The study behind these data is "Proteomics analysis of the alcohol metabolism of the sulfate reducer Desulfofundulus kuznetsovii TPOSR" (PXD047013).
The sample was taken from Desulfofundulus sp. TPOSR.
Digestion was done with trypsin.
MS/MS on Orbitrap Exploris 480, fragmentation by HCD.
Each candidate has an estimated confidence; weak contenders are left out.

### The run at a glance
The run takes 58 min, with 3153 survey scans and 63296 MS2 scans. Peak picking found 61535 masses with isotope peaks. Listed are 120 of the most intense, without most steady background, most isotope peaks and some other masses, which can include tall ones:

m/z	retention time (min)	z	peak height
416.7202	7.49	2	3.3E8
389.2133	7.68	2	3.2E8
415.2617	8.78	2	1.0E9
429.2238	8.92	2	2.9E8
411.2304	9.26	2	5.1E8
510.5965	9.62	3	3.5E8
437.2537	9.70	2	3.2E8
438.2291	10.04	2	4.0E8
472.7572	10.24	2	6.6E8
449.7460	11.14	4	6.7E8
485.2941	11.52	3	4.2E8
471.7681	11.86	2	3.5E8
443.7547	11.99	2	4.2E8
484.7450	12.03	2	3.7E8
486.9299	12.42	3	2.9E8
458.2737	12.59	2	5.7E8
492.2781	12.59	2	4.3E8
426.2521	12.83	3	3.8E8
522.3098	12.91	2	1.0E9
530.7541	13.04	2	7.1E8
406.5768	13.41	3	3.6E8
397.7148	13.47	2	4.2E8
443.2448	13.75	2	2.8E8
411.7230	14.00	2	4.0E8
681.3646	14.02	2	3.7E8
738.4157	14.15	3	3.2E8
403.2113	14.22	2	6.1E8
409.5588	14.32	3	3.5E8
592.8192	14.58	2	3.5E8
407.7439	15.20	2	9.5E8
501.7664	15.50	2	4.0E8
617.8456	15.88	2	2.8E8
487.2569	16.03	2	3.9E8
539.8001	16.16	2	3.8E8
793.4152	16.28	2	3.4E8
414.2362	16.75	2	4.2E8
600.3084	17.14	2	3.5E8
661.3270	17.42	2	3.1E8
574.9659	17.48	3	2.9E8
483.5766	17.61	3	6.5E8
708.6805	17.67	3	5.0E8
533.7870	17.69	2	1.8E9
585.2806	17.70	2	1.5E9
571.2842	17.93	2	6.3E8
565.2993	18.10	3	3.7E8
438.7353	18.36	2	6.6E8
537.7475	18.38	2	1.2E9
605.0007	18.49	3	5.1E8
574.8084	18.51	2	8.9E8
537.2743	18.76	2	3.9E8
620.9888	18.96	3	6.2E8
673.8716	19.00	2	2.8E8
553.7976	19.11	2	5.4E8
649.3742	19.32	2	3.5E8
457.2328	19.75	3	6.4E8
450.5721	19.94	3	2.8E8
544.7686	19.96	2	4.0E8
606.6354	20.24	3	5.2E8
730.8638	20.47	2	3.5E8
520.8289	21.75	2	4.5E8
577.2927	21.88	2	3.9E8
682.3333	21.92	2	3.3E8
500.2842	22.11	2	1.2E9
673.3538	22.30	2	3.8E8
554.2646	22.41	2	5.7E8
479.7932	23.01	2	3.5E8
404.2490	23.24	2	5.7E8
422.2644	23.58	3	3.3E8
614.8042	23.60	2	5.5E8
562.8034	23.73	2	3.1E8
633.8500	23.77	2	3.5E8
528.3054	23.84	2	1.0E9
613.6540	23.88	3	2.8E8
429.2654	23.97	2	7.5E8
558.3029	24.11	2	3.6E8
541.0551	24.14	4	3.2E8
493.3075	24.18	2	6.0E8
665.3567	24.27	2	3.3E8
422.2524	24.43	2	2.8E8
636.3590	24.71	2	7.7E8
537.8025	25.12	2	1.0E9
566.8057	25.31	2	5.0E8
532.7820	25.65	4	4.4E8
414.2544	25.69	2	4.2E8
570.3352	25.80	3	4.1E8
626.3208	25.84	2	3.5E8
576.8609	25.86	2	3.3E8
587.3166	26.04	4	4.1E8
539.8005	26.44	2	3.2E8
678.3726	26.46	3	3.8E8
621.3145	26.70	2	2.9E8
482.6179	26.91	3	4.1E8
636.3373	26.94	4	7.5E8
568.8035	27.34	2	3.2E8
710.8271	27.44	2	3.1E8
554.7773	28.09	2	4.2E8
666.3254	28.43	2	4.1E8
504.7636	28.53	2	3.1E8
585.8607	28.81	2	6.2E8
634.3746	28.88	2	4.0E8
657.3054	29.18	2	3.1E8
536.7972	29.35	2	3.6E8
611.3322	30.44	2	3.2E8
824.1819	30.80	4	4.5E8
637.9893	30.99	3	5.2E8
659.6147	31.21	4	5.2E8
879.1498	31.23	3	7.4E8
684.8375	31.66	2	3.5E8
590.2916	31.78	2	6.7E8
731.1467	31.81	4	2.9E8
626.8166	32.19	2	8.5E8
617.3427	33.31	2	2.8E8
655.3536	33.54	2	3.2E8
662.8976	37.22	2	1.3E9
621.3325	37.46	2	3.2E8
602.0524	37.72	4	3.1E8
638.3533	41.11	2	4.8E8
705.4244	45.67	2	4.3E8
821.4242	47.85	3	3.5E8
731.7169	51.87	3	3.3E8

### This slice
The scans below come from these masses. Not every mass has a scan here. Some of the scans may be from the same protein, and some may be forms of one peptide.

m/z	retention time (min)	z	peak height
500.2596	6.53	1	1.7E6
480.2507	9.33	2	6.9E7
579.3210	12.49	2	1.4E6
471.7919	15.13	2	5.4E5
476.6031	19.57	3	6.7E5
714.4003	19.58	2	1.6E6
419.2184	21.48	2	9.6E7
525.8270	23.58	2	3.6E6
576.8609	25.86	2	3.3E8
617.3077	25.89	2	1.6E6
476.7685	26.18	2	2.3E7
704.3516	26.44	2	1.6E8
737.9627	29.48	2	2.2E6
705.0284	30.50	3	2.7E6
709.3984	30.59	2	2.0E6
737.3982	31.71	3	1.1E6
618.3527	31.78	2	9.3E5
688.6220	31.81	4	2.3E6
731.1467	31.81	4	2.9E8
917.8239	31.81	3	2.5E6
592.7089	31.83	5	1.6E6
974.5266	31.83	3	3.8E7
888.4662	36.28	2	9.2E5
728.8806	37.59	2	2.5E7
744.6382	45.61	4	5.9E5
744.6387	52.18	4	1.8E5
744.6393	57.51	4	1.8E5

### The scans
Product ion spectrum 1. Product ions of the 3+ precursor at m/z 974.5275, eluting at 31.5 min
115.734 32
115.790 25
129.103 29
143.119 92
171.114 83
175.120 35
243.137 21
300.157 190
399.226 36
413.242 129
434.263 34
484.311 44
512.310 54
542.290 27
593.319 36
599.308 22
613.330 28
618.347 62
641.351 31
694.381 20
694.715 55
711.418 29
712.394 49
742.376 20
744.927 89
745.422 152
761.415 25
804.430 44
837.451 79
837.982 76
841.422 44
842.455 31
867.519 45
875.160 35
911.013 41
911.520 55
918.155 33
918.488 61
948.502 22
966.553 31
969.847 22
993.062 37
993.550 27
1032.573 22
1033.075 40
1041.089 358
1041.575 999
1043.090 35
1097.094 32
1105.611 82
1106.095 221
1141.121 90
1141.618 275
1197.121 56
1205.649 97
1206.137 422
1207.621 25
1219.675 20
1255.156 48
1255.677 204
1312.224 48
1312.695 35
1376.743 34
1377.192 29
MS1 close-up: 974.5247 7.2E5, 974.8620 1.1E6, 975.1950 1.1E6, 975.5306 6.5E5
Ions assigned: 143.119 [a2], 171.114 [b2], 175.120 [y1], 300.157 [b3], 413.242 [b4], 434.263 [y7^2+], 512.310 [b5], 618.347 [y11^2+], 641.351 [b6], 694.381 [b7-H2O], 711.418 [y6], 712.394 [b7], 744.927 [y14^2+], 745.422 [y14^2+ M+1], 841.422 [b8], 867.519 [y7], 911.013 [y17^2+], 911.520 [y17^2+ M+1], 1032.573 [y19-NH3^2+], 1033.075 [y19-NH3^2+ M+1], 1041.089 [y19^2+], 1097.094 [y20-NH3^2+], 1105.611 [y20^2+], 1106.095 [b21^2+], 1141.121 [y21^2+], 1197.121 [y22-NH3^2+], 1205.649 [y22^2+], 1255.156 [y23^2+]
Assignment: GIELVEAEPYFGKPGVPGVDRPPTQLR
Confidence: 99%
Other possibilities: n/a
From: 2-oxoglutarate ferredoxin oxidoreductase subunit alpha (SAMN02745219_02100, A0A1M6HUB1, Desulfofundulus thermosubterraneus)

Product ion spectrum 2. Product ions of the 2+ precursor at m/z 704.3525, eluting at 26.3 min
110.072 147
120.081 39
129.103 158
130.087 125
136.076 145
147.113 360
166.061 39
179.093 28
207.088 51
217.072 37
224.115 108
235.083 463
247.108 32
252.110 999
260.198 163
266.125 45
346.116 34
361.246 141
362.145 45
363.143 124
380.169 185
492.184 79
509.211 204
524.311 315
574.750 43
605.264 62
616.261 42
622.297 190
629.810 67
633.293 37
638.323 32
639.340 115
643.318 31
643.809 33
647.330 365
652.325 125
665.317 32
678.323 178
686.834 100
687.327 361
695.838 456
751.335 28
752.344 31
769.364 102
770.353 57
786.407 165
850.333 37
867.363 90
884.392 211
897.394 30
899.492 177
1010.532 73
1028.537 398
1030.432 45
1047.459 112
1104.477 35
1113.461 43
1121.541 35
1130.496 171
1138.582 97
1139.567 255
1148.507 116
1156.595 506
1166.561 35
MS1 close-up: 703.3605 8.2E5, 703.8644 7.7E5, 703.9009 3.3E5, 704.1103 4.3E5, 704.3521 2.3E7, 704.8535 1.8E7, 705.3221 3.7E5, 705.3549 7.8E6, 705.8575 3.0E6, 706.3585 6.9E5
Ions assigned: 110.072 [Imm-H], 120.081 [Imm-F], 129.103 [y1-H2O], 130.087 [y1-NH3], 136.076 [Imm-Y], 147.113 [y1], 224.115 [a2], 235.083 [b2-NH3], 252.110 [b2], 260.198 [y2], 266.125 [internal HQ], 361.246 [y3], 363.143 [b3-NH3], 380.169 [b3], 492.184 [b4-NH3], 509.211 [b4], 524.311 [y4], 605.264 [b5-NH3], 622.297 [b5], 638.323 [y10-H2O^2+], 639.340 [y5], 647.330 [y10^2+], 695.838 [precursor-NH3^2+], 752.344 [b6-NH3], 769.364 [b6], 786.407 [y6], 867.363 [b7-NH3], 884.392 [b7], 899.492 [y7], 1010.532 [y8-H2O], 1028.537 [y8], 1030.432 [b8-NH3], 1047.459 [b8], 1130.496 [b9-H2O], 1138.582 [y9-H2O], 1139.567 [y9-NH3], 1148.507 [b9], 1156.595 [y9]
Assignment: NHQELFDYTIK
Confidence: 99%
Other possibilities: n/a
From: 2-oxoglutarate ferredoxin oxidoreductase subunit alpha (SAMN02745219_02100, A0A1M6HUB1, Desulfofundulus thermosubterraneus)

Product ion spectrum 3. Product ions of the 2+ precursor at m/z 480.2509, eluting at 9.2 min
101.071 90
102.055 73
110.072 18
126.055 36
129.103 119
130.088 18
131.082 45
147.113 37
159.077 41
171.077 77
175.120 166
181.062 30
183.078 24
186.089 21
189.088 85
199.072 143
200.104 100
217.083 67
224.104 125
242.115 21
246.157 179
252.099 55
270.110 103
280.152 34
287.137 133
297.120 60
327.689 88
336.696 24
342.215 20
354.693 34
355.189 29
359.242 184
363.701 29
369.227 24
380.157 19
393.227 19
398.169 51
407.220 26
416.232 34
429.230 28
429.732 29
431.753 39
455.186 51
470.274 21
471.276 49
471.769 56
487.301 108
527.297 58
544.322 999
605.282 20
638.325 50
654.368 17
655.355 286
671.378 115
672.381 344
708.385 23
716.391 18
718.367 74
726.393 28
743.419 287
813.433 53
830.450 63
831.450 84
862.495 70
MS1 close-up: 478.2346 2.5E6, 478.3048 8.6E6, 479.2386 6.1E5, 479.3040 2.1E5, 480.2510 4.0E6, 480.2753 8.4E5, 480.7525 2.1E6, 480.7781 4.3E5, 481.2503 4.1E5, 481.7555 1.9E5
Ions assigned: 101.071 [Imm-Q], 102.055 [a1], 131.082 [internal SA-CO], 159.077 [internal SA], 175.120 [y1], 186.089 [internal QG], 189.088 [a2], 199.072 [b2-H2O], 200.104 [internal AQ], 217.083 [b2], 246.157 [y2], 270.110 [b3-H2O], 287.137 [internal SAQ], 336.696 [y6^2+], 342.215 [y3-NH3], 359.242 [y3], 363.701 [y7-NH3^2+], 398.169 [b4-H2O], 407.220 [y8-NH3^2+], 455.186 [b5-H2O], 470.274 [y4-NH3], 487.301 [y4], 527.297 [y5-NH3], 544.322 [y5], 655.355 [y6-NH3], 672.381 [y6], 726.393 [y7-NH3], 743.419 [y7], 830.450 [y8]
Assignment: ESAQGQLAR
Confidence: 99%
Other possibilities: n/a
From: 2-oxoglutarate ferredoxin oxidoreductase subunit alpha (SAMN02745219_02100, A0A1M6HUB1, Desulfofundulus thermosubterraneus)

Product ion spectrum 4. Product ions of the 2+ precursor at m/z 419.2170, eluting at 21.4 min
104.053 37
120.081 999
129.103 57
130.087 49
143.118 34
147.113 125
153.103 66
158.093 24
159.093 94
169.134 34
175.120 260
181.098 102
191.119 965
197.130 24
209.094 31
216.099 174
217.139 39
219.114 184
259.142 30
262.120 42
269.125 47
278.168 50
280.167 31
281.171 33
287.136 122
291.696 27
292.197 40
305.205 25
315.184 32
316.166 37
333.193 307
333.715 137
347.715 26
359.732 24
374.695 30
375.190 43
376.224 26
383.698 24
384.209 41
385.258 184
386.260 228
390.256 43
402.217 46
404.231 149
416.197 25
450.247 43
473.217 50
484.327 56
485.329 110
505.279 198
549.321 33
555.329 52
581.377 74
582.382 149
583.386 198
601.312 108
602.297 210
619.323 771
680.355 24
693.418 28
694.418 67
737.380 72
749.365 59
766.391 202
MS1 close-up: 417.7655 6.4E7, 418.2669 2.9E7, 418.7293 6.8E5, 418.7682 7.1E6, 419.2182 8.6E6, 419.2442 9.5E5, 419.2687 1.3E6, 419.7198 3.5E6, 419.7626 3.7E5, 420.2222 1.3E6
Ions assigned: 120.081 [Imm-F], 129.103 [y1-H2O], 130.087 [y1-NH3], 147.113 [y1], 159.093 [Imm-W], 191.119 [a2], 216.099 [internal NT], 219.114 [b2], 262.120 [internal FN], 269.125 [internal NTA-H2O], 287.136 [internal NTA], 315.184 [y2-H2O], 316.166 [y2-NH3], 333.193 [y2], 374.695 [y6-H2O^2+], 375.190 [y6-NH3^2+], 383.698 [y6^2+], 404.231 [y3], 416.197 [b4-H2O], 473.217 [internal NTAW], 505.279 [y4], 601.312 [y5-H2O], 602.297 [y5-NH3], 619.323 [y5], 749.365 [y6-NH3], 766.391 [y6]
Assignment: AFNTAWK
Confidence: 99%
Other possibilities: n/a
From: 2-oxoglutarate ferredoxin oxidoreductase subunit alpha (SAMN02745219_02100, A0A1M6HUB1, Desulfofundulus thermosubterraneus)

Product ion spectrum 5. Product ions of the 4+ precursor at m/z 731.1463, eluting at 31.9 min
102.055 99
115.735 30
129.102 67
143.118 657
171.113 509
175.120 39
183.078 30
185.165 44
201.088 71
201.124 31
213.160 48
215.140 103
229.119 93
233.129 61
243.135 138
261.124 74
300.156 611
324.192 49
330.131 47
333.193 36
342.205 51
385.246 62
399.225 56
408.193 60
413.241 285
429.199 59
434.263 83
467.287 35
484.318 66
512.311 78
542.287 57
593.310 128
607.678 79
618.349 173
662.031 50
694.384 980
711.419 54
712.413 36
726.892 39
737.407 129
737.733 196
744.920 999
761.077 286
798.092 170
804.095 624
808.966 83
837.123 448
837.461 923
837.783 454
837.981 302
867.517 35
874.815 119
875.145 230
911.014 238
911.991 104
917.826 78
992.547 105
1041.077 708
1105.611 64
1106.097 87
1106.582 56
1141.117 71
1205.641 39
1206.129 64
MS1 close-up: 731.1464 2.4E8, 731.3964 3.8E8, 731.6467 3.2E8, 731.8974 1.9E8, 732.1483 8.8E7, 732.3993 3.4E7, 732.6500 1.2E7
The same neutral mass as scan 1, in a different charge state and at about the same time. The peaks in common include scan 1's y7^2+, y11^2+, y14^2+, y17^2+, y19^2+, y20^2+, y21^2+ and y22^2+.
Ions assigned: 102.055 [Imm-E], 143.118 [a2], 171.113 [b2], 175.120 [y1], 183.078 [internal EA-H2O], 185.165 [internal LV-CO], 201.088 [internal EA], 201.124 [internal VE-CO], 213.160 [internal LV], 215.140 [internal IE-CO], 229.119 [internal VE], 233.129 [internal PY-CO], 243.135 [internal IE], 261.124 [internal PY], 300.156 [b3], 324.192 [internal ELV-H2O], 330.131 [internal EAE], 333.193 [internal FGK], 342.205 [internal ELV], 385.246 [a4], 408.193 [internal PYF], 413.241 [b4], 429.199 [internal VEAE], 434.263 [y7^2+], 484.318 [a5], 512.311 [b5], 593.310 [internal PYFGK], 607.678 [y17^3+], 618.349 [y11^2+], 662.031 [y18^3+], 694.384 [y19^3+], 711.419 [y6], 726.892 [precursor-NH3^4+], 737.407 [y20^3+], 737.733 [b21^3+], 744.920 [y14^2+], 761.077 [y21^3+], 804.095 [y22^3+], 808.966 [y15^2+], 837.123 [y23^3+], 837.461 [y23^3+ M+1], 867.517 [y7], 874.815 [y24^3+], 875.145 [y24^3+ M+1], 911.014 [y17^2+], 911.991 [b18-H2O^2+], 917.826 [y25^3+], 992.547 [y18^2+], 1041.077 [y19^2+], 1105.611 [y20^2+], 1106.097 [b21^2+], 1141.117 [y21^2+], 1205.641 [y22^2+]
Assignment: GIELVEAEPYFGKPGVPGVDRPPTQLR
Confidence: 99%
Other possibilities: n/a
From: 2-oxoglutarate ferredoxin oxidoreductase subunit alpha (SAMN02745219_02100, A0A1M6HUB1, Desulfofundulus thermosubterraneus)

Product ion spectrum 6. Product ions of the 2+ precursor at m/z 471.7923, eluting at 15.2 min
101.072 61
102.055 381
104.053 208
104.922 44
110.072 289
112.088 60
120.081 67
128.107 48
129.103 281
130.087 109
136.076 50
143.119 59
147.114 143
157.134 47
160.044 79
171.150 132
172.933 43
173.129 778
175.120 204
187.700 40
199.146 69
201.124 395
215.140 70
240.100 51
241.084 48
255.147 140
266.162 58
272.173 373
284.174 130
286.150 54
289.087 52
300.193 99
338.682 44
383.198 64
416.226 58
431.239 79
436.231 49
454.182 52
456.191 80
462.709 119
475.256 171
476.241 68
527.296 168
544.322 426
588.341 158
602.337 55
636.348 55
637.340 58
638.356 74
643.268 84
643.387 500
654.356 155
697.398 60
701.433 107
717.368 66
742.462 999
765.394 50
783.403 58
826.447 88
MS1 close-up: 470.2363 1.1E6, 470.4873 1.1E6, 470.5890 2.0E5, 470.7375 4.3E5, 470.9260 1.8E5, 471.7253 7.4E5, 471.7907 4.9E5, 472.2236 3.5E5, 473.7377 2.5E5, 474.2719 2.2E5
Ions assigned: 101.072 [Imm-Q], 112.088 [Imm-R-NH3], 171.150 [internal VV-CO], 173.129 [a2], 175.120 [y1], 199.146 [internal VV], 201.124 [b2], 286.150 [y2-NH3], 300.193 [b3], 431.239 [y3], 527.296 [y4-NH3], 544.322 [y4], 643.387 [y5], 742.462 [y6]
Assignment: TVVVIQQR
Confidence: 99%
Other possibilities: n/a
From: 2-oxoglutarate ferredoxin oxidoreductase subunit alpha (SAMN02745219_02100, A0A1M6HUB1, Desulfofundulus thermosubterraneus)

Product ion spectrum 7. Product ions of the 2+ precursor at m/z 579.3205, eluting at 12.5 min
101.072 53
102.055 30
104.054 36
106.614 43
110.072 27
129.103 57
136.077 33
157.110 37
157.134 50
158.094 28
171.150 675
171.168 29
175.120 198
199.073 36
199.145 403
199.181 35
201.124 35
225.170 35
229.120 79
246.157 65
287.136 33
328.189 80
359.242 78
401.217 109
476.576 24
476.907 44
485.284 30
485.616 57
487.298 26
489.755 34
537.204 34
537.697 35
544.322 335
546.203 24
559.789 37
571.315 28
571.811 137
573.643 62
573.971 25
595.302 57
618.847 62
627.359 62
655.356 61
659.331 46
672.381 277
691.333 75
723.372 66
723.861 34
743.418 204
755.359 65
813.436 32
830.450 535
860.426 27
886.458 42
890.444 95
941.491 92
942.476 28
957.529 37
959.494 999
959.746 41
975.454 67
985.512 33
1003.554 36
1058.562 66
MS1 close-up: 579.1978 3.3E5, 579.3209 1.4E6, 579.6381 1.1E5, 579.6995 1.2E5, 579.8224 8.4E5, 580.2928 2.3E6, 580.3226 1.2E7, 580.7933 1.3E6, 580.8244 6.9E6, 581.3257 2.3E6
Against scan 3, the neutral mass is about 198.14 Da heavier. The peaks in common include that scan's y1, y2, y3, y4, y5, y6, y7 and y8.
Ions assigned: 101.072 [Imm-Q], 102.055 [Imm-E], 157.110 [y1-H2O], 158.094 [y1-NH3], 171.150 [a2], 175.120 [y1], 199.145 [b2], 201.124 [internal VE-CO], 229.120 [internal VE], 246.157 [y2], 287.136 [internal SAQ], 328.189 [b3], 359.242 [y3], 487.298 [y4], 544.322 [y5], 655.356 [y6-NH3], 672.381 [y6], 743.418 [y7], 830.450 [y8], 941.491 [y9-H2O], 942.476 [y9-NH3], 959.494 [y9], 1058.562 [y10]
Assignment: VVESAQGQLAR
Confidence: 99%
Other possibilities: n/a
From: 2-oxoglutarate ferredoxin oxidoreductase subunit alpha (SAMN02745219_02100, A0A1M6HUB1, Desulfofundulus thermosubterraneus)

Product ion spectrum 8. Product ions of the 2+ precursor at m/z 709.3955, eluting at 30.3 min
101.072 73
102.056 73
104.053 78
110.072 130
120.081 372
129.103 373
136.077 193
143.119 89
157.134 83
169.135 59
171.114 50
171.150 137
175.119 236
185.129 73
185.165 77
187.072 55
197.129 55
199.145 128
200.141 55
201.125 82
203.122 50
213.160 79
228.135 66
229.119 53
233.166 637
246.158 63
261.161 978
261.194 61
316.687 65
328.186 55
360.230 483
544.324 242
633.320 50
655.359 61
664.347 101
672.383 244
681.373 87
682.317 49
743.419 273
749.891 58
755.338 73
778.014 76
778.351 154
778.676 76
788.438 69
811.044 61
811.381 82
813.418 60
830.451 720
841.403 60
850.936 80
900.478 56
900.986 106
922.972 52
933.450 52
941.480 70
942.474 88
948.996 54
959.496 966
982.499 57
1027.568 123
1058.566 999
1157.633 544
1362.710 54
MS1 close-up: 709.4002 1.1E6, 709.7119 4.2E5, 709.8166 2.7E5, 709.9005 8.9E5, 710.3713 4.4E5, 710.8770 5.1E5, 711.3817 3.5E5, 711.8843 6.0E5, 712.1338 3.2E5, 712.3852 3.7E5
Compared with scan 7, this peptide measures about 260.15 Da heavier. Shared peaks include scan 7's y1, y2, y5, y6, y7, y8, y9 and y10.
Ions assigned: 101.072 [Imm-Q], 102.056 [Imm-E], 120.081 [Imm-F], 157.134 [internal LA-CO], 171.150 [internal VV-CO], 175.119 [y1], 185.129 [internal LA], 185.165 [internal LV-CO], 199.145 [internal VV], 201.125 [internal VE-CO], 213.160 [internal LV], 229.119 [internal VE], 233.166 [a2], 246.158 [y2], 261.161 [b2], 328.186 [internal VVE], 360.230 [b3], 544.324 [y5], 655.359 [y6-NH3], 672.383 [y6], 743.419 [y7], 813.418 [y8-NH3], 830.451 [y8], 941.480 [y9-H2O], 942.474 [y9-NH3], 959.496 [y9], 1058.566 [y10], 1157.633 [y11]
Assignment: FLVVESAQGQLAR
Confidence: 99%
Other possibilities: n/a
From: 2-oxoglutarate ferredoxin oxidoreductase subunit alpha (SAMN02745219_02100, A0A1M6HUB1, Desulfofundulus thermosubterraneus)

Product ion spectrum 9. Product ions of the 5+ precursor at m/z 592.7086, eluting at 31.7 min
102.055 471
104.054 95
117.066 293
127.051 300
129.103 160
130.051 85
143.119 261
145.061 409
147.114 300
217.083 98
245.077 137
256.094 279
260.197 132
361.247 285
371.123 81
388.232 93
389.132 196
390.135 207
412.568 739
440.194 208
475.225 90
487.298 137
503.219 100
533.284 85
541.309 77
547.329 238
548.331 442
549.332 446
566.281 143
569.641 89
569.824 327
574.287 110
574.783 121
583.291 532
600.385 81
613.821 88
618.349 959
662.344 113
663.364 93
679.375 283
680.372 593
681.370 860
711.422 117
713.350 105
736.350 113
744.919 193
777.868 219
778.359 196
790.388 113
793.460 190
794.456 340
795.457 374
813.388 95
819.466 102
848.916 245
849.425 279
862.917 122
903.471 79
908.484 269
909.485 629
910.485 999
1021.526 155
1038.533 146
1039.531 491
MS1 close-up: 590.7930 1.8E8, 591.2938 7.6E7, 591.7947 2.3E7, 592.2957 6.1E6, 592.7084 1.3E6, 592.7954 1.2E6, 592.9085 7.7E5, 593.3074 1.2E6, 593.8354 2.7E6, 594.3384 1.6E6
Ions assigned: 102.055 [Imm-E], 143.119 [a2], 412.568 [y11^3+], 541.309 [y9^2+], 569.824 [y10^2+], 618.349 [y11^2+], 711.422 [y6], 736.350 [b13^2+], 744.919 [y14^2+], 813.388 [b15^2+], 862.917 [b16^2+]
Assignment: GIELVEAEPYFGKPGVPGVDRPPTQLR + a calcium ion in place of two protons (+37.947 Da) (site open)
Confidence: 40%
Other possibilities: n/a
From: 2-oxoglutarate ferredoxin oxidoreductase subunit alpha (SAMN02745219_02100, A0A1M6HUB1, Desulfofundulus thermosubterraneus), if the peptide is right

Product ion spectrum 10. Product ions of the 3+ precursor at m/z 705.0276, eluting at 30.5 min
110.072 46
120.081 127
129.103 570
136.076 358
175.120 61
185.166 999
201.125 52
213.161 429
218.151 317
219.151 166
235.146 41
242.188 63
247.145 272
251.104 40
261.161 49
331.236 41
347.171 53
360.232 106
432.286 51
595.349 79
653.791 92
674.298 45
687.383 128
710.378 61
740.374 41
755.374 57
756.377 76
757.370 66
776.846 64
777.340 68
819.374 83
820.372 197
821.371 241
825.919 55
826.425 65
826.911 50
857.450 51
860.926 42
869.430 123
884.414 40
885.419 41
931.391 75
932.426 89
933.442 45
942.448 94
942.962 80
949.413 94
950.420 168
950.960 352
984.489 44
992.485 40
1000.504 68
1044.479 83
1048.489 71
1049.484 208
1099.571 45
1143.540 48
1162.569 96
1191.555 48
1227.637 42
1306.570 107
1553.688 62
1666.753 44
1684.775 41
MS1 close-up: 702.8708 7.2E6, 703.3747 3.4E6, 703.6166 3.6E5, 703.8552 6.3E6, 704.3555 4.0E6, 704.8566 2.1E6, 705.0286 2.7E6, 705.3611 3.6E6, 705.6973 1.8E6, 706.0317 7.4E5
Ions assigned: 110.072 [Imm-H], 120.081 [Imm-F], 136.076 [Imm-Y], 185.166 [a2], 201.125 [y2-NH3], 213.161 [b2], 218.151 [y2], 242.188 [internal IK], 251.104 [internal YS], 261.161 [internal LF], 331.236 [y3], 347.171 [y6-NH3^2+], 432.286 [y4], 595.349 [y5], 710.378 [y6], 825.919 [y14^2+], 826.425 [y14^2+ M+1], 857.450 [y7], 860.926 [y15-NH3^2+], 869.430 [y15^2+], 942.448 [y16-NH3^2+], 950.960 [y16^2+], 1000.504 [y17^2+], 1099.571 [y9], 1143.540 [b10], 1227.637 [y10]
Assignment: IVYSTANHQELFDYTIKA
Confidence: 99%
Other possibilities: n/a
From: 2-oxoglutarate ferredoxin oxidoreductase subunit alpha (SAMN02745219_02100, A0A1M6HUB1, Desulfofundulus thermosubterraneus)

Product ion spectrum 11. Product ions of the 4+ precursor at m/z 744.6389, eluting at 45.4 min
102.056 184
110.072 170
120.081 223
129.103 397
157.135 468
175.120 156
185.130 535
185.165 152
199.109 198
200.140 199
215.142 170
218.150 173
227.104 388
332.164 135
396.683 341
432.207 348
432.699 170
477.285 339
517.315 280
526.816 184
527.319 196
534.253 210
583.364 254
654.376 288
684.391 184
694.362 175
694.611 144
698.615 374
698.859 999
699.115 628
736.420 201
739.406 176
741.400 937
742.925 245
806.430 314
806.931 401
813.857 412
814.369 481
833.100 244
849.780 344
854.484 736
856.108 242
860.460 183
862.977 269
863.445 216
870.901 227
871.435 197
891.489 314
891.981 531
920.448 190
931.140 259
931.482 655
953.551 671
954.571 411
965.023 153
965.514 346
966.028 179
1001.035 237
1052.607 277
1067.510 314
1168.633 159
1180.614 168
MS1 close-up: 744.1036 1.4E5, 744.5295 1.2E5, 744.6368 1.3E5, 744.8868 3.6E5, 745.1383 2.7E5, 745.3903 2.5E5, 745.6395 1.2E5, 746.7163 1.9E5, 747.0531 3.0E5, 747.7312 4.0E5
Ions assigned: none
Assignment: none found

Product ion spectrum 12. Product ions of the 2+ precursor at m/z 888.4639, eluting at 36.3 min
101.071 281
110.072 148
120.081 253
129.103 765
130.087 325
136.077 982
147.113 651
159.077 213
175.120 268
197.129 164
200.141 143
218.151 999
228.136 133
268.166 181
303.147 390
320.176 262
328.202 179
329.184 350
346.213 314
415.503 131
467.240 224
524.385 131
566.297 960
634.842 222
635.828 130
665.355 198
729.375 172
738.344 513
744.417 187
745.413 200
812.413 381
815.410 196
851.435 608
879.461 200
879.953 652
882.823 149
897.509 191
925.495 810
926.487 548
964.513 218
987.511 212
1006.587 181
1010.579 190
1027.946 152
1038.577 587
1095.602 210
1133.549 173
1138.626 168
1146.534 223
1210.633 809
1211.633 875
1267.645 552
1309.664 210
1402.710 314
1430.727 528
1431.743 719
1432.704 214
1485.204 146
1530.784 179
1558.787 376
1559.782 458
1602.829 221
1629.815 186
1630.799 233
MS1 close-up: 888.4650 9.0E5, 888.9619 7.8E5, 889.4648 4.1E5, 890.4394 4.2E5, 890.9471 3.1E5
Ions assigned: none
Assignment: unknown

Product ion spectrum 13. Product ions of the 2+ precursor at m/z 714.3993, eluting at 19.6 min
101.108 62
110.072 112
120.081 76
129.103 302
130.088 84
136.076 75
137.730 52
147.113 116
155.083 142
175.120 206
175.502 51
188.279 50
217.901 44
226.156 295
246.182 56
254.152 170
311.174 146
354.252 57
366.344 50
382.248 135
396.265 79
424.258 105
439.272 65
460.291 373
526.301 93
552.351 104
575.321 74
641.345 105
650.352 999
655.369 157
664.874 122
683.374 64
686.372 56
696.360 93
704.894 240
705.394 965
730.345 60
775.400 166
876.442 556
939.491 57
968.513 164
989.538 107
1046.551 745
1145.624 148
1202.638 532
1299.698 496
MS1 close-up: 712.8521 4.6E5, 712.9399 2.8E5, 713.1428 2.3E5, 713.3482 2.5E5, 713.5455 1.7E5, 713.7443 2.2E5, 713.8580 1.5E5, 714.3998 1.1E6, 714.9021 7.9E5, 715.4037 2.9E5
Ions assigned: 101.108 [a1], 155.083 [internal PG], 175.120 [y1], 226.156 [b2], 254.152 [internal PGV], 311.174 [internal PGVG], 354.252 [a4], 382.248 [b4], 424.258 [internal PGVGI], 439.272 [b5], 460.291 [y4], 552.351 [b6], 575.321 [y5], 641.345 [y13-H2O^2+], 650.352 [y13^2+], 705.394 [precursor-H2O^2+], 775.400 [y7], 876.442 [y8], 968.513 [b10], 989.538 [y9], 1046.551 [y10], 1145.624 [y11], 1202.638 [y12], 1299.698 [y13]
Assignment: KPGVGITAEDVVSR
Confidence: 99%
Other possibilities: n/a
From: 2-oxoglutarate ferredoxin oxidoreductase subunit alpha (SAMN02745219_02100, A0A1M6HUB1, Desulfofundulus thermosubterraneus)

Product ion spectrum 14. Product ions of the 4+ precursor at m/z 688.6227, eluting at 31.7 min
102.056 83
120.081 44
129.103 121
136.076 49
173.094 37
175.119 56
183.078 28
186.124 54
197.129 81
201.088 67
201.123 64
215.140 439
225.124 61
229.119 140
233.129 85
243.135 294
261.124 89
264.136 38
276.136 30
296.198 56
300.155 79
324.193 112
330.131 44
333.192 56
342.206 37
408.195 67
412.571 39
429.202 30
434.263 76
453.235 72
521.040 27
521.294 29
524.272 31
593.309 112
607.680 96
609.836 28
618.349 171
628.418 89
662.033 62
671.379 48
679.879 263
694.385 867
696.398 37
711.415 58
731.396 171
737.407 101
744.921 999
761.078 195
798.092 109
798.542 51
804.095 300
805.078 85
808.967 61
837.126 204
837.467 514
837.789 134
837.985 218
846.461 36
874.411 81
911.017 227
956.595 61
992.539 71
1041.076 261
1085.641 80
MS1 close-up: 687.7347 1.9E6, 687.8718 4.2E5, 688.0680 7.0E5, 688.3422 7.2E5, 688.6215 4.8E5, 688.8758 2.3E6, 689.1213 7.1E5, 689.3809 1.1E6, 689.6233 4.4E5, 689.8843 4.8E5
Against scan 5, the neutral mass is about 170.09 Da lighter. The two peak together, so the shorter may have broken off the longer in the ion source. The peaks in common include scan 5's y18^2+, y18^3+, y19^2+, y19^3+, y20^3+, y21^3+, y22^3+ and y23^3+.
Ions assigned: 102.056 [a1], 120.081 [Imm-F], 136.076 [Imm-Y], 173.094 [internal EA-CO], 175.119 [y1], 183.078 [internal EA-H2O], 186.124 [internal GK], 197.129 [internal VP], 201.088 [internal EA], 201.123 [internal VE-CO], 215.140 [a2], 225.124 [b2-H2O], 229.119 [internal VE], 233.129 [internal PY-CO], 243.135 [b2], 261.124 [internal PY], 300.155 [internal VEA], 324.193 [b3-H2O], 330.131 [internal EAE], 333.192 [internal FGK], 342.206 [b3], 408.195 [internal PYF], 412.571 [y11^3+], 429.202 [internal VEAE], 434.263 [y7^2+], 453.235 [b4-H2O], 524.272 [b5-H2O], 593.309 [internal PYFGK], 607.680 [y17^3+], 609.836 [y11-NH3^2+], 618.349 [y11^2+], 662.033 [y18^3+], 694.385 [y19^3+], 696.398 [y13^2+], 711.415 [y6], 737.407 [y20^3+], 744.921 [y14^2+], 761.078 [y21^3+], 804.095 [y22^3+], 808.967 [y15^2+], 837.126 [y23^3+], 837.467 [y16^2+], 911.017 [y17^2+], 992.539 [y18^2+], 1041.076 [y19^2+]
Assignment: ELVEAEPYFGKPGVPGVDRPPTQLR
Confidence: 99%
Other possibilities: n/a
From: 2-oxoglutarate ferredoxin oxidoreductase subunit alpha (SAMN02745219_02100, A0A1M6HUB1, Desulfofundulus thermosubterraneus)

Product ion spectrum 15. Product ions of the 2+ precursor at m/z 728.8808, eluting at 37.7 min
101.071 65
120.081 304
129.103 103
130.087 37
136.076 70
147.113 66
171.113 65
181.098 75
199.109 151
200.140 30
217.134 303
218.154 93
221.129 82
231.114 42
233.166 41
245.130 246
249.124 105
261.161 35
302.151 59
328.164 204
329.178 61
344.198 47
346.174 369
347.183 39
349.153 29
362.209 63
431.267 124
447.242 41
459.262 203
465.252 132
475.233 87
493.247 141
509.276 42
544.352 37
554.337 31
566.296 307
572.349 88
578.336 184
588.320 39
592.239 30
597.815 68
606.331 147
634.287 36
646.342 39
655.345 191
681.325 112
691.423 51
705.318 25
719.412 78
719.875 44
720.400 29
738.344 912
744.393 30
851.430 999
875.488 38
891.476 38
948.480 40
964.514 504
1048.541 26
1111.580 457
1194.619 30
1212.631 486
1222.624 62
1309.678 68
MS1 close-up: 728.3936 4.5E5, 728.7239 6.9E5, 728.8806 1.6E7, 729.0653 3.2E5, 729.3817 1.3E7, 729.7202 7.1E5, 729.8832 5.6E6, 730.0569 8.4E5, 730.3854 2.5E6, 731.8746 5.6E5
Ions assigned: none
Assignment: no confident match

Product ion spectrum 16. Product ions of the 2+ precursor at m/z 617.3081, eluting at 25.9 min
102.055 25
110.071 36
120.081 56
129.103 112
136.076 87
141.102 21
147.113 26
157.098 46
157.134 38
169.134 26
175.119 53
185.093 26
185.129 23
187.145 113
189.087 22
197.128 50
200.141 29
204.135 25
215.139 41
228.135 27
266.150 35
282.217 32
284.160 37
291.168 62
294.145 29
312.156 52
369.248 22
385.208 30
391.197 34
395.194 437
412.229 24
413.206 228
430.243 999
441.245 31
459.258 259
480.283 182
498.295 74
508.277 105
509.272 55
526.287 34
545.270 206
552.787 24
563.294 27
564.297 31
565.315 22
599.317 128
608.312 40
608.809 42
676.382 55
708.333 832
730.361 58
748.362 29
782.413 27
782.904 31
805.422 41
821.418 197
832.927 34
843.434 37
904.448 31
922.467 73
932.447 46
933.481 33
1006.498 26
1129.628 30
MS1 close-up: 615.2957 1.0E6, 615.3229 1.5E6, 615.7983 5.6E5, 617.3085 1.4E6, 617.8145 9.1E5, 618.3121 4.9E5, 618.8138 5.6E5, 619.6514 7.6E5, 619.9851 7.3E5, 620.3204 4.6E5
Ions assigned: 102.055 [a1], 136.076 [Imm-Y], 175.119 [y1], 187.145 [internal LT-CO], 197.128 [internal LT-H2O], 215.139 [internal LT], 284.160 [a3], 294.145 [b3-H2O], 312.156 [b3], 385.208 [a4], 395.194 [b4-H2O], 412.229 [y4-H2O], 413.206 [b4], 430.243 [y4], 498.295 [a5], 508.277 [b5-H2O], 509.272 [y9-H2O^2+], 526.287 [b5], 545.270 [y5], 552.787 [y10^2+], 708.333 [y6], 821.418 [y7], 904.448 [y8-H2O], 922.467 [y8]
Assignment: ES[Dehydrated]LTIYDPASR
Confidence: 65%
Other possibilities: E[Dehydrated]SLTIYDPASR (prob. 10%)
From: 2-oxoglutarate ferredoxin oxidoreductase subunit alpha (SAMN02745219_02100, A0A1M6HUB1, Desulfofundulus thermosubterraneus), if the peptide is right

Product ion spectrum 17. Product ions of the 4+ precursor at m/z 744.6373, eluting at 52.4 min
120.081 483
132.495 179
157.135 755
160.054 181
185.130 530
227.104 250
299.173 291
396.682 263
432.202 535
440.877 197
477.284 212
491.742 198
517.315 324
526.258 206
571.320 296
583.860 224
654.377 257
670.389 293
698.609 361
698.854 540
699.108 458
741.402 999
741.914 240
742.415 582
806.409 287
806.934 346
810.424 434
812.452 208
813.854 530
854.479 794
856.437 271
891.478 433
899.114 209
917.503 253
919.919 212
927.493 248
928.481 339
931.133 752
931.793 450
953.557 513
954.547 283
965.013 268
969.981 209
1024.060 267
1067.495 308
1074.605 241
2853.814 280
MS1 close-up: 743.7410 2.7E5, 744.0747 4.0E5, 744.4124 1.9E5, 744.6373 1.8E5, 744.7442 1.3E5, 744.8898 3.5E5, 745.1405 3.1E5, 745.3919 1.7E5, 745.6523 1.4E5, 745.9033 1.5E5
Ions assigned: none
Assignment: no reliable match

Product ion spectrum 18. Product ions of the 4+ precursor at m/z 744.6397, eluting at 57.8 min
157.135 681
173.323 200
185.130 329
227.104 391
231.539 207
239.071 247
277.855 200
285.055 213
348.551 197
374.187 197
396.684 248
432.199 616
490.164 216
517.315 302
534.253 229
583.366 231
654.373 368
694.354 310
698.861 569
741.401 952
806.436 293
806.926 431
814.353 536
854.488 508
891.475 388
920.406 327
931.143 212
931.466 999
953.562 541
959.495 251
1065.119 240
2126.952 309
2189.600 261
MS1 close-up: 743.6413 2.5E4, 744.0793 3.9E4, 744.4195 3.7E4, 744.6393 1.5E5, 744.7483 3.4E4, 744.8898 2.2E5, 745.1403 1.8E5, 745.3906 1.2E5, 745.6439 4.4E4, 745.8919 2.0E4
Ions assigned: none
Assignment: no confident match

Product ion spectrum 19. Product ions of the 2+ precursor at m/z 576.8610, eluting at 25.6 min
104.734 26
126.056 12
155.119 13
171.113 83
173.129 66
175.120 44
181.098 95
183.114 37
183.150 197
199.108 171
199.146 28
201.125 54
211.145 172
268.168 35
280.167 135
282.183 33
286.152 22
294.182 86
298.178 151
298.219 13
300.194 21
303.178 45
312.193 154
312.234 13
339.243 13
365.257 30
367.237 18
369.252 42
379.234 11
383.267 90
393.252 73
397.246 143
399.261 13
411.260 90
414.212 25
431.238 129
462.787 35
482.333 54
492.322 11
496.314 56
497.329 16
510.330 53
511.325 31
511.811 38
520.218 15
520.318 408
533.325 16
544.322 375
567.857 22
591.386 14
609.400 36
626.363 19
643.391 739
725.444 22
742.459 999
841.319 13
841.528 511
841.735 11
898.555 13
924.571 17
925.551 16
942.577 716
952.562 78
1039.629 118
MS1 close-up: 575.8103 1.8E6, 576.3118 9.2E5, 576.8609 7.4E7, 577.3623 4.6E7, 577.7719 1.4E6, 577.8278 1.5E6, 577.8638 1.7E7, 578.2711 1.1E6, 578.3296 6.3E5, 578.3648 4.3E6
Compared with scan 6, the neutral mass is about 210.14 Da heavier. Recurring here: scan 6's y1, y3, y4, y5 and y6. Moved by the same mass: scan 6's b2 to 411.260 (b4 here), b3 to 510.330 (b5 here).
Ions assigned: 171.113 [internal PT-CO], 173.129 [internal TV-CO], 175.120 [y1], 181.098 [internal PT-H2O], 183.114 [internal TV-H2O], 183.150 [a2], 199.108 [internal PT], 199.146 [internal VV], 201.125 [internal TV], 211.145 [b2], 280.167 [internal PTV-H2O], 282.183 [internal TVV-H2O], 286.152 [y2-NH3], 294.182 [b3-H2O], 298.178 [internal PTV], 300.194 [internal TVV], 303.178 [y2], 312.193 [b3], 383.267 [a4], 393.252 [b4-H2O], 397.246 [internal PTVV], 399.261 [internal TVVV], 411.260 [b4], 414.212 [y3-NH3], 431.238 [y3], 462.787 [y8-H2O^2+], 482.333 [a5], 492.322 [b5-H2O], 496.314 [internal PTVVV], 510.330 [b5], 520.318 [y9^2+], 544.322 [y4], 567.857 [precursor-H2O^2+], 591.386 [b6-H2O], 609.400 [b6], 626.363 [y5-NH3], 643.391 [y5], 742.459 [y6], 841.528 [y7], 924.571 [y8-H2O], 925.551 [y8-NH3], 942.577 [y8], 1039.629 [y9]
Assignment: LPTVVVIQQR
Confidence: 99%
Other possibilities: n/a
From: 2-oxoglutarate ferredoxin oxidoreductase subunit alpha (SAMN02745219_02100, A0A1M6HUB1, Desulfofundulus thermosubterraneus)

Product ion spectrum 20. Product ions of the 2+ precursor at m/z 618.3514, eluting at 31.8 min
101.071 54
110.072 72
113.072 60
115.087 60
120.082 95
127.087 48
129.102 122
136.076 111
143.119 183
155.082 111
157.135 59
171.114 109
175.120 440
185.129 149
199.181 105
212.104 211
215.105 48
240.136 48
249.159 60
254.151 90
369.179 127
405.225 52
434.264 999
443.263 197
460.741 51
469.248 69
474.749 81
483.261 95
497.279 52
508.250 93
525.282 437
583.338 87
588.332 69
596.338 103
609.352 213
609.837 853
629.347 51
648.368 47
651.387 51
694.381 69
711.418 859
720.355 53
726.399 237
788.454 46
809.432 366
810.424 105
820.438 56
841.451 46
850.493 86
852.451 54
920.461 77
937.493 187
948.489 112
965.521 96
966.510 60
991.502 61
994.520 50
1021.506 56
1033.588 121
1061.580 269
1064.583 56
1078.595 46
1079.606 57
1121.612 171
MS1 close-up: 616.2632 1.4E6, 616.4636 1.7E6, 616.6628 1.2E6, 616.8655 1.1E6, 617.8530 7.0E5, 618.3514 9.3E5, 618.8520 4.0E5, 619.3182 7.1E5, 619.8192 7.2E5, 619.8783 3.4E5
Compared with scan 14, the neutral mass is about 1515.77 Da lighter. Shared peaks include scan 14's y1, y6 and y7^2+.
Ions assigned: 101.071 [Imm-Q], 127.087 [a2], 155.082 [b2], 175.120 [y1], 215.105 [internal VD], 254.151 [b3], 369.179 [b4], 434.264 [y7^2+], 474.749 [b9^2+], 483.261 [y8-NH3^2+], 508.250 [b5-NH3], 525.282 [b5], 609.837 [precursor-NH3^2+], 711.418 [y6], 820.438 [b8], 850.493 [y7-NH3], 948.489 [b9], 965.521 [y8-NH3], 1033.588 [a10], 1061.580 [b10], 1064.583 [y9-NH3], 1121.612 [y10-NH3]
Assignment: PGVDRPPTQLR
Confidence: 99%
Other possibilities: n/a
From: 2-oxoglutarate ferredoxin oxidoreductase subunit alpha (SAMN02745219_02100, A0A1M6HUB1, Desulfofundulus thermosubterraneus)

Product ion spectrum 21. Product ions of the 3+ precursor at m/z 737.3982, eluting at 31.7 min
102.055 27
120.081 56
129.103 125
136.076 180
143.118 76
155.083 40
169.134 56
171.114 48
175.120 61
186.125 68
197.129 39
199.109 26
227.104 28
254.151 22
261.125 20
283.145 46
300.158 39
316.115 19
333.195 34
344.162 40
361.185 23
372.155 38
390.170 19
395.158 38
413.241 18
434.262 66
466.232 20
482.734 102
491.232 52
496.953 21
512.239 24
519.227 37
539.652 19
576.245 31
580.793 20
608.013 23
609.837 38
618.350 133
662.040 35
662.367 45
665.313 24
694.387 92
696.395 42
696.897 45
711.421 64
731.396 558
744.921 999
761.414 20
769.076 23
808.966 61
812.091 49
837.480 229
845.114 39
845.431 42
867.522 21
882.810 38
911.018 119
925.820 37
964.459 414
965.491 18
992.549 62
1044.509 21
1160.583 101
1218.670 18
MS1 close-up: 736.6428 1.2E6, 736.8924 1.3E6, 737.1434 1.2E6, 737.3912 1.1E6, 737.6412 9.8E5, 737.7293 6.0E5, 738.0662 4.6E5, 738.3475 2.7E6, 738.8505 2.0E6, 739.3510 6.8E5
Compared with scan 14, this peptide measures about 541.29 Da lighter. Recurring here: that scan's y7^2+, y11^2+, y13^2+, y14^2+, y15^2+, y16^2+, y17^2+ and y18^2+.
Ions assigned: 102.055 [a1], 120.081 [Imm-F], 136.076 [Imm-Y], 155.083 [internal PG], 169.134 [internal VP-CO], 175.120 [y1], 186.125 [internal GK], 197.129 [internal VP], 199.109 [a2], 227.104 [b2], 254.151 [internal PGV], 261.125 [internal PY], 333.195 [internal FGK], 372.155 [b3-H2O], 390.170 [b3], 434.262 [y7^2+], 519.227 [b4-H2O], 576.245 [b5-H2O], 609.837 [y11-NH3^2+], 618.350 [y11^2+], 694.387 [y6-NH3], 696.395 [y13^2+], 696.897 [y13^2+ M+1], 711.421 [y6], 731.396 [precursor-H2O^3+], 744.921 [y14^2+], 808.966 [y15^2+], 837.480 [y16^2+], 867.522 [y7], 911.018 [y17^2+], 992.549 [y18^2+], 1218.670 [y11-NH3]
Assignment: EPYFGKPGVPGVDRPPTQLR
Confidence: 99%
Other possibilities: n/a
From: 2-oxoglutarate ferredoxin oxidoreductase subunit alpha (SAMN02745219_02100, A0A1M6HUB1, Desulfofundulus thermosubterraneus)

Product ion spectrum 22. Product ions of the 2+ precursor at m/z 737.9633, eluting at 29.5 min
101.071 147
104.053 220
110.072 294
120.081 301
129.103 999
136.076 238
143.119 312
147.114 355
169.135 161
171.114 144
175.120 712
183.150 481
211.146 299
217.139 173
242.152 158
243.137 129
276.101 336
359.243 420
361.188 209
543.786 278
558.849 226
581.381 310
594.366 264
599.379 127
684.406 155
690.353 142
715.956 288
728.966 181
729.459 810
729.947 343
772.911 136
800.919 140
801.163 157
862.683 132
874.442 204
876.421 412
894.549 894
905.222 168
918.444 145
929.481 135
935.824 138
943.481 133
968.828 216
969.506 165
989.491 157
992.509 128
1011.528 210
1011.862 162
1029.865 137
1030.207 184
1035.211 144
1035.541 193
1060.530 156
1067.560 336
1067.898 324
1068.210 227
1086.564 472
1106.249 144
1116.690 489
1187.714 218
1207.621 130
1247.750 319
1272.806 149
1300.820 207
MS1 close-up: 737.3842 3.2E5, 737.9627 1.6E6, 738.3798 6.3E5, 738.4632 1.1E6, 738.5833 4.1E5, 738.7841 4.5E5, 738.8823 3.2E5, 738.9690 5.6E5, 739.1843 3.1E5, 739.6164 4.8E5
Ions assigned: 175.120 [y1], 183.150 [a2], 211.146 [b2], 359.243 [y3], 558.849 [b10^2+], 581.381 [b5], 594.366 [b11^2+], 684.406 [y6], 728.966 [precursor-H2O^2+], 729.459 [precursor-NH3^2+], 894.549 [y8], 1116.690 [b10], 1187.714 [b11], 1247.750 [y11-NH3], 1300.820 [b12]
Assignment: PITLRPLPVEAIR
Confidence: 99%
Other possibilities: n/a
From: 2-oxoglutarate ferredoxin oxidoreductase subunit alpha (SAMN02745219_02100, A0A1M6HUB1, Desulfofundulus thermosubterraneus)

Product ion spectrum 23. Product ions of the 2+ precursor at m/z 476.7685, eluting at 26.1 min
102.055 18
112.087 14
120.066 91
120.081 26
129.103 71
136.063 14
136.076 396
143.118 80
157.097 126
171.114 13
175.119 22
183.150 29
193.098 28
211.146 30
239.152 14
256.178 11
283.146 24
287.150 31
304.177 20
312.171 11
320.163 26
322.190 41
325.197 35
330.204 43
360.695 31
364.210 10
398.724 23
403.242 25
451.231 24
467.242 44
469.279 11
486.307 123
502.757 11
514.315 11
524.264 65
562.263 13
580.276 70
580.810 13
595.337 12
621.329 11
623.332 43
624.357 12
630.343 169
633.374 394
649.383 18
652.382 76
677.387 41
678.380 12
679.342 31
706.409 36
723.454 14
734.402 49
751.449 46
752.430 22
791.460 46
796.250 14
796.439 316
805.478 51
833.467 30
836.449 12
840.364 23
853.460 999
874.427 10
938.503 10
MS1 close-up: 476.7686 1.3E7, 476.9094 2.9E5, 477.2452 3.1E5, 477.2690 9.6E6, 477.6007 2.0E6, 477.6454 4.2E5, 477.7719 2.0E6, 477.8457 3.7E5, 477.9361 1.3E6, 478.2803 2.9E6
Ions assigned: 102.055 [y1-H2O], 112.087 [Imm-R-NH3], 120.066 [y1], 120.081 [Imm-F], 129.103 [a2], 136.076 [Imm-Y], 157.097 [b2], 183.150 [internal PI-CO], 211.146 [internal PI], 304.177 [internal FR], 312.171 [b5^2+], 320.163 [b3], 330.204 [y3], 360.695 [b6^2+], 398.724 [y6^2+], 467.242 [internal YFR], 469.279 [y4-NH3], 486.307 [y4], 514.315 [internal FRPI], 524.264 [internal GYFR], 595.337 [a5], 623.332 [b5], 633.374 [y5], 796.439 [y6], 805.478 [a7], 833.467 [b7], 853.460 [y7]
Assignment: VGYFRPIT
Confidence: 99%
Other possibilities: n/a
From: 2-oxoglutarate ferredoxin oxidoreductase subunit alpha (SAMN02745219_02100, A0A1M6HUB1, Desulfofundulus thermosubterraneus)

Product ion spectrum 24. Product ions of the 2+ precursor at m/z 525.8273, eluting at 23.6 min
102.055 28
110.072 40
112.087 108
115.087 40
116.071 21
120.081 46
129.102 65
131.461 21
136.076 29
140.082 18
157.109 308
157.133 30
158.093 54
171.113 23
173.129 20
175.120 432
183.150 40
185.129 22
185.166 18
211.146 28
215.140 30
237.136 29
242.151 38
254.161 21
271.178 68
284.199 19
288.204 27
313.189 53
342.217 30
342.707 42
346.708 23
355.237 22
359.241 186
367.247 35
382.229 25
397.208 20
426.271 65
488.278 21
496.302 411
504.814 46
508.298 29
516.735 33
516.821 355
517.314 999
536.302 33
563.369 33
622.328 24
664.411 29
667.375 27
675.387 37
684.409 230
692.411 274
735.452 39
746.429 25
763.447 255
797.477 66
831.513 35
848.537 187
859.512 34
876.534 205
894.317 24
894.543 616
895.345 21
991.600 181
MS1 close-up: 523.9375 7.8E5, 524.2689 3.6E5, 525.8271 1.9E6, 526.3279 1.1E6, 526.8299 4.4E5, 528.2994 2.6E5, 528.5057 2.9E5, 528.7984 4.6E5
Relative to scan 22, the neutral mass is about 424.27 Da lighter. Shared peaks include that scan's y1, y3, y6 and y8. Moved by the same mass, divided by the ion's charge: scan 22's b10 to 692.411 (b6 here), b10^2+ to 346.708 (b6^2+ here), b11 to 763.447 (b7 here), b11^2+ to 382.229 (b7^2+ here), b12 to 876.534 (b8 here).
Ions assigned: 102.055 [Imm-E], 112.087 [Imm-R-NH3], 157.109 [y1-H2O], 157.133 [internal AI-CO], 158.093 [y1-NH3], 175.120 [y1], 183.150 [internal PL-CO], 185.129 [internal AI], 211.146 [internal PL], 237.136 [b2-NH3], 254.161 [b2], 271.178 [y2-NH3], 288.204 [y2], 342.217 [y3-NH3], 342.707 [y6^2+], 346.708 [b6^2+], 359.241 [y3], 367.247 [b3], 382.229 [b7^2+], 397.208 [internal PVEA], 488.278 [y4], 516.821 [precursor-H2O^2+], 517.314 [precursor-NH3^2+], 563.369 [b5], 667.375 [y6-NH3], 675.387 [b6-NH3], 684.409 [y6], 692.411 [b6], 735.452 [a7], 746.429 [b7-NH3], 763.447 [b7], 848.537 [a8], 859.512 [b8-NH3], 876.534 [b8], 894.543 [y8]
Assignment: RPLPVEAIR
Confidence: 99%
Other possibilities: n/a
From: 2-oxoglutarate ferredoxin oxidoreductase subunit alpha (SAMN02745219_02100, A0A1M6HUB1, Desulfofundulus thermosubterraneus)

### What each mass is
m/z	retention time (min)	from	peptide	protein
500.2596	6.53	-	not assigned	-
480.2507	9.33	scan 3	ESAQGQLAR	2-oxoglutarate ferredoxin oxidoreductase subunit alpha (A0A1M6HUB1)
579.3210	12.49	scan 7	VVESAQGQLAR	2-oxoglutarate ferredoxin oxidoreductase subunit alpha (A0A1M6HUB1)
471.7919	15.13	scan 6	TVVVIQQR	2-oxoglutarate ferredoxin oxidoreductase subunit alpha (A0A1M6HUB1)
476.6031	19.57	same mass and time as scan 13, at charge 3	KPGVGITAEDVVSR	2-oxoglutarate ferredoxin oxidoreductase subunit alpha (A0A1M6HUB1)
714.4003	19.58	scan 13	KPGVGITAEDVVSR	2-oxoglutarate ferredoxin oxidoreductase subunit alpha (A0A1M6HUB1)
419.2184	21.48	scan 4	AFNTAWK	2-oxoglutarate ferredoxin oxidoreductase subunit alpha (A0A1M6HUB1)
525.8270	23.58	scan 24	RPLPVEAIR	2-oxoglutarate ferredoxin oxidoreductase subunit alpha (A0A1M6HUB1)
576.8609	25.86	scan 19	LPTVVVIQQR	2-oxoglutarate ferredoxin oxidoreductase subunit alpha (A0A1M6HUB1)
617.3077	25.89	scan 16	ES[Dehydrated]LTIYDPASR (uncertain)	2-oxoglutarate ferredoxin oxidoreductase subunit alpha (A0A1M6HUB1), if the peptide is right
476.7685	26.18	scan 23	VGYFRPIT	2-oxoglutarate ferredoxin oxidoreductase subunit alpha (A0A1M6HUB1)
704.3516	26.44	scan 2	NHQELFDYTIK	2-oxoglutarate ferredoxin oxidoreductase subunit alpha (A0A1M6HUB1)
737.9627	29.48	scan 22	PITLRPLPVEAIR	2-oxoglutarate ferredoxin oxidoreductase subunit alpha (A0A1M6HUB1)
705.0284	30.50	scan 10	IVYSTANHQELFDYTIKA	2-oxoglutarate ferredoxin oxidoreductase subunit alpha (A0A1M6HUB1)
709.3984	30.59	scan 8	FLVVESAQGQLAR	2-oxoglutarate ferredoxin oxidoreductase subunit alpha (A0A1M6HUB1)
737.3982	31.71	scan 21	EPYFGKPGVPGVDRPPTQLR	2-oxoglutarate ferredoxin oxidoreductase subunit alpha (A0A1M6HUB1)
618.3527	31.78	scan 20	PGVDRPPTQLR	2-oxoglutarate ferredoxin oxidoreductase subunit alpha (A0A1M6HUB1)
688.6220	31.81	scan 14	ELVEAEPYFGKPGVPGVDRPPTQLR	2-oxoglutarate ferredoxin oxidoreductase subunit alpha (A0A1M6HUB1)
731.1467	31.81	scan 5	GIELVEAEPYFGKPGVPGVDRPPTQLR	2-oxoglutarate ferredoxin oxidoreductase subunit alpha (A0A1M6HUB1)
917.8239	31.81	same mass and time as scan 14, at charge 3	ELVEAEPYFGKPGVPGVDRPPTQLR	2-oxoglutarate ferredoxin oxidoreductase subunit alpha (A0A1M6HUB1)
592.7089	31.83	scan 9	GIELVEAEPYFGKPGVPGVDRPPTQLR with a calcium ion in place of two protons (+37.947 Da); the site is not settled (only a guess)	2-oxoglutarate ferredoxin oxidoreductase subunit alpha (A0A1M6HUB1), if the peptide is right
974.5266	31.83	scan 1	GIELVEAEPYFGKPGVPGVDRPPTQLR	2-oxoglutarate ferredoxin oxidoreductase subunit alpha (A0A1M6HUB1)
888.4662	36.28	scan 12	not assigned	-
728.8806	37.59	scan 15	not assigned	-
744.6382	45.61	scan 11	not assigned	-
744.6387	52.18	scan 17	not assigned	-
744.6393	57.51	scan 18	not assigned	-

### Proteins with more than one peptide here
- Scans 1, 2, 3, 4, 5, 6, 7, 8, 10, 13, 14, 19, 20, 21, 22, 23 and 24: 16 peptides of 2-oxoglutarate ferredoxin oxidoreductase subunit alpha (SAMN02745219_02100, A0A1M6HUB1, Desulfofundulus thermosubterraneus). These scans cover residues 105-114, 143-166, 195-221, 287-304, 313-325 and 343-356 of its 362 residues. Scans 9 and 16 may belong here too.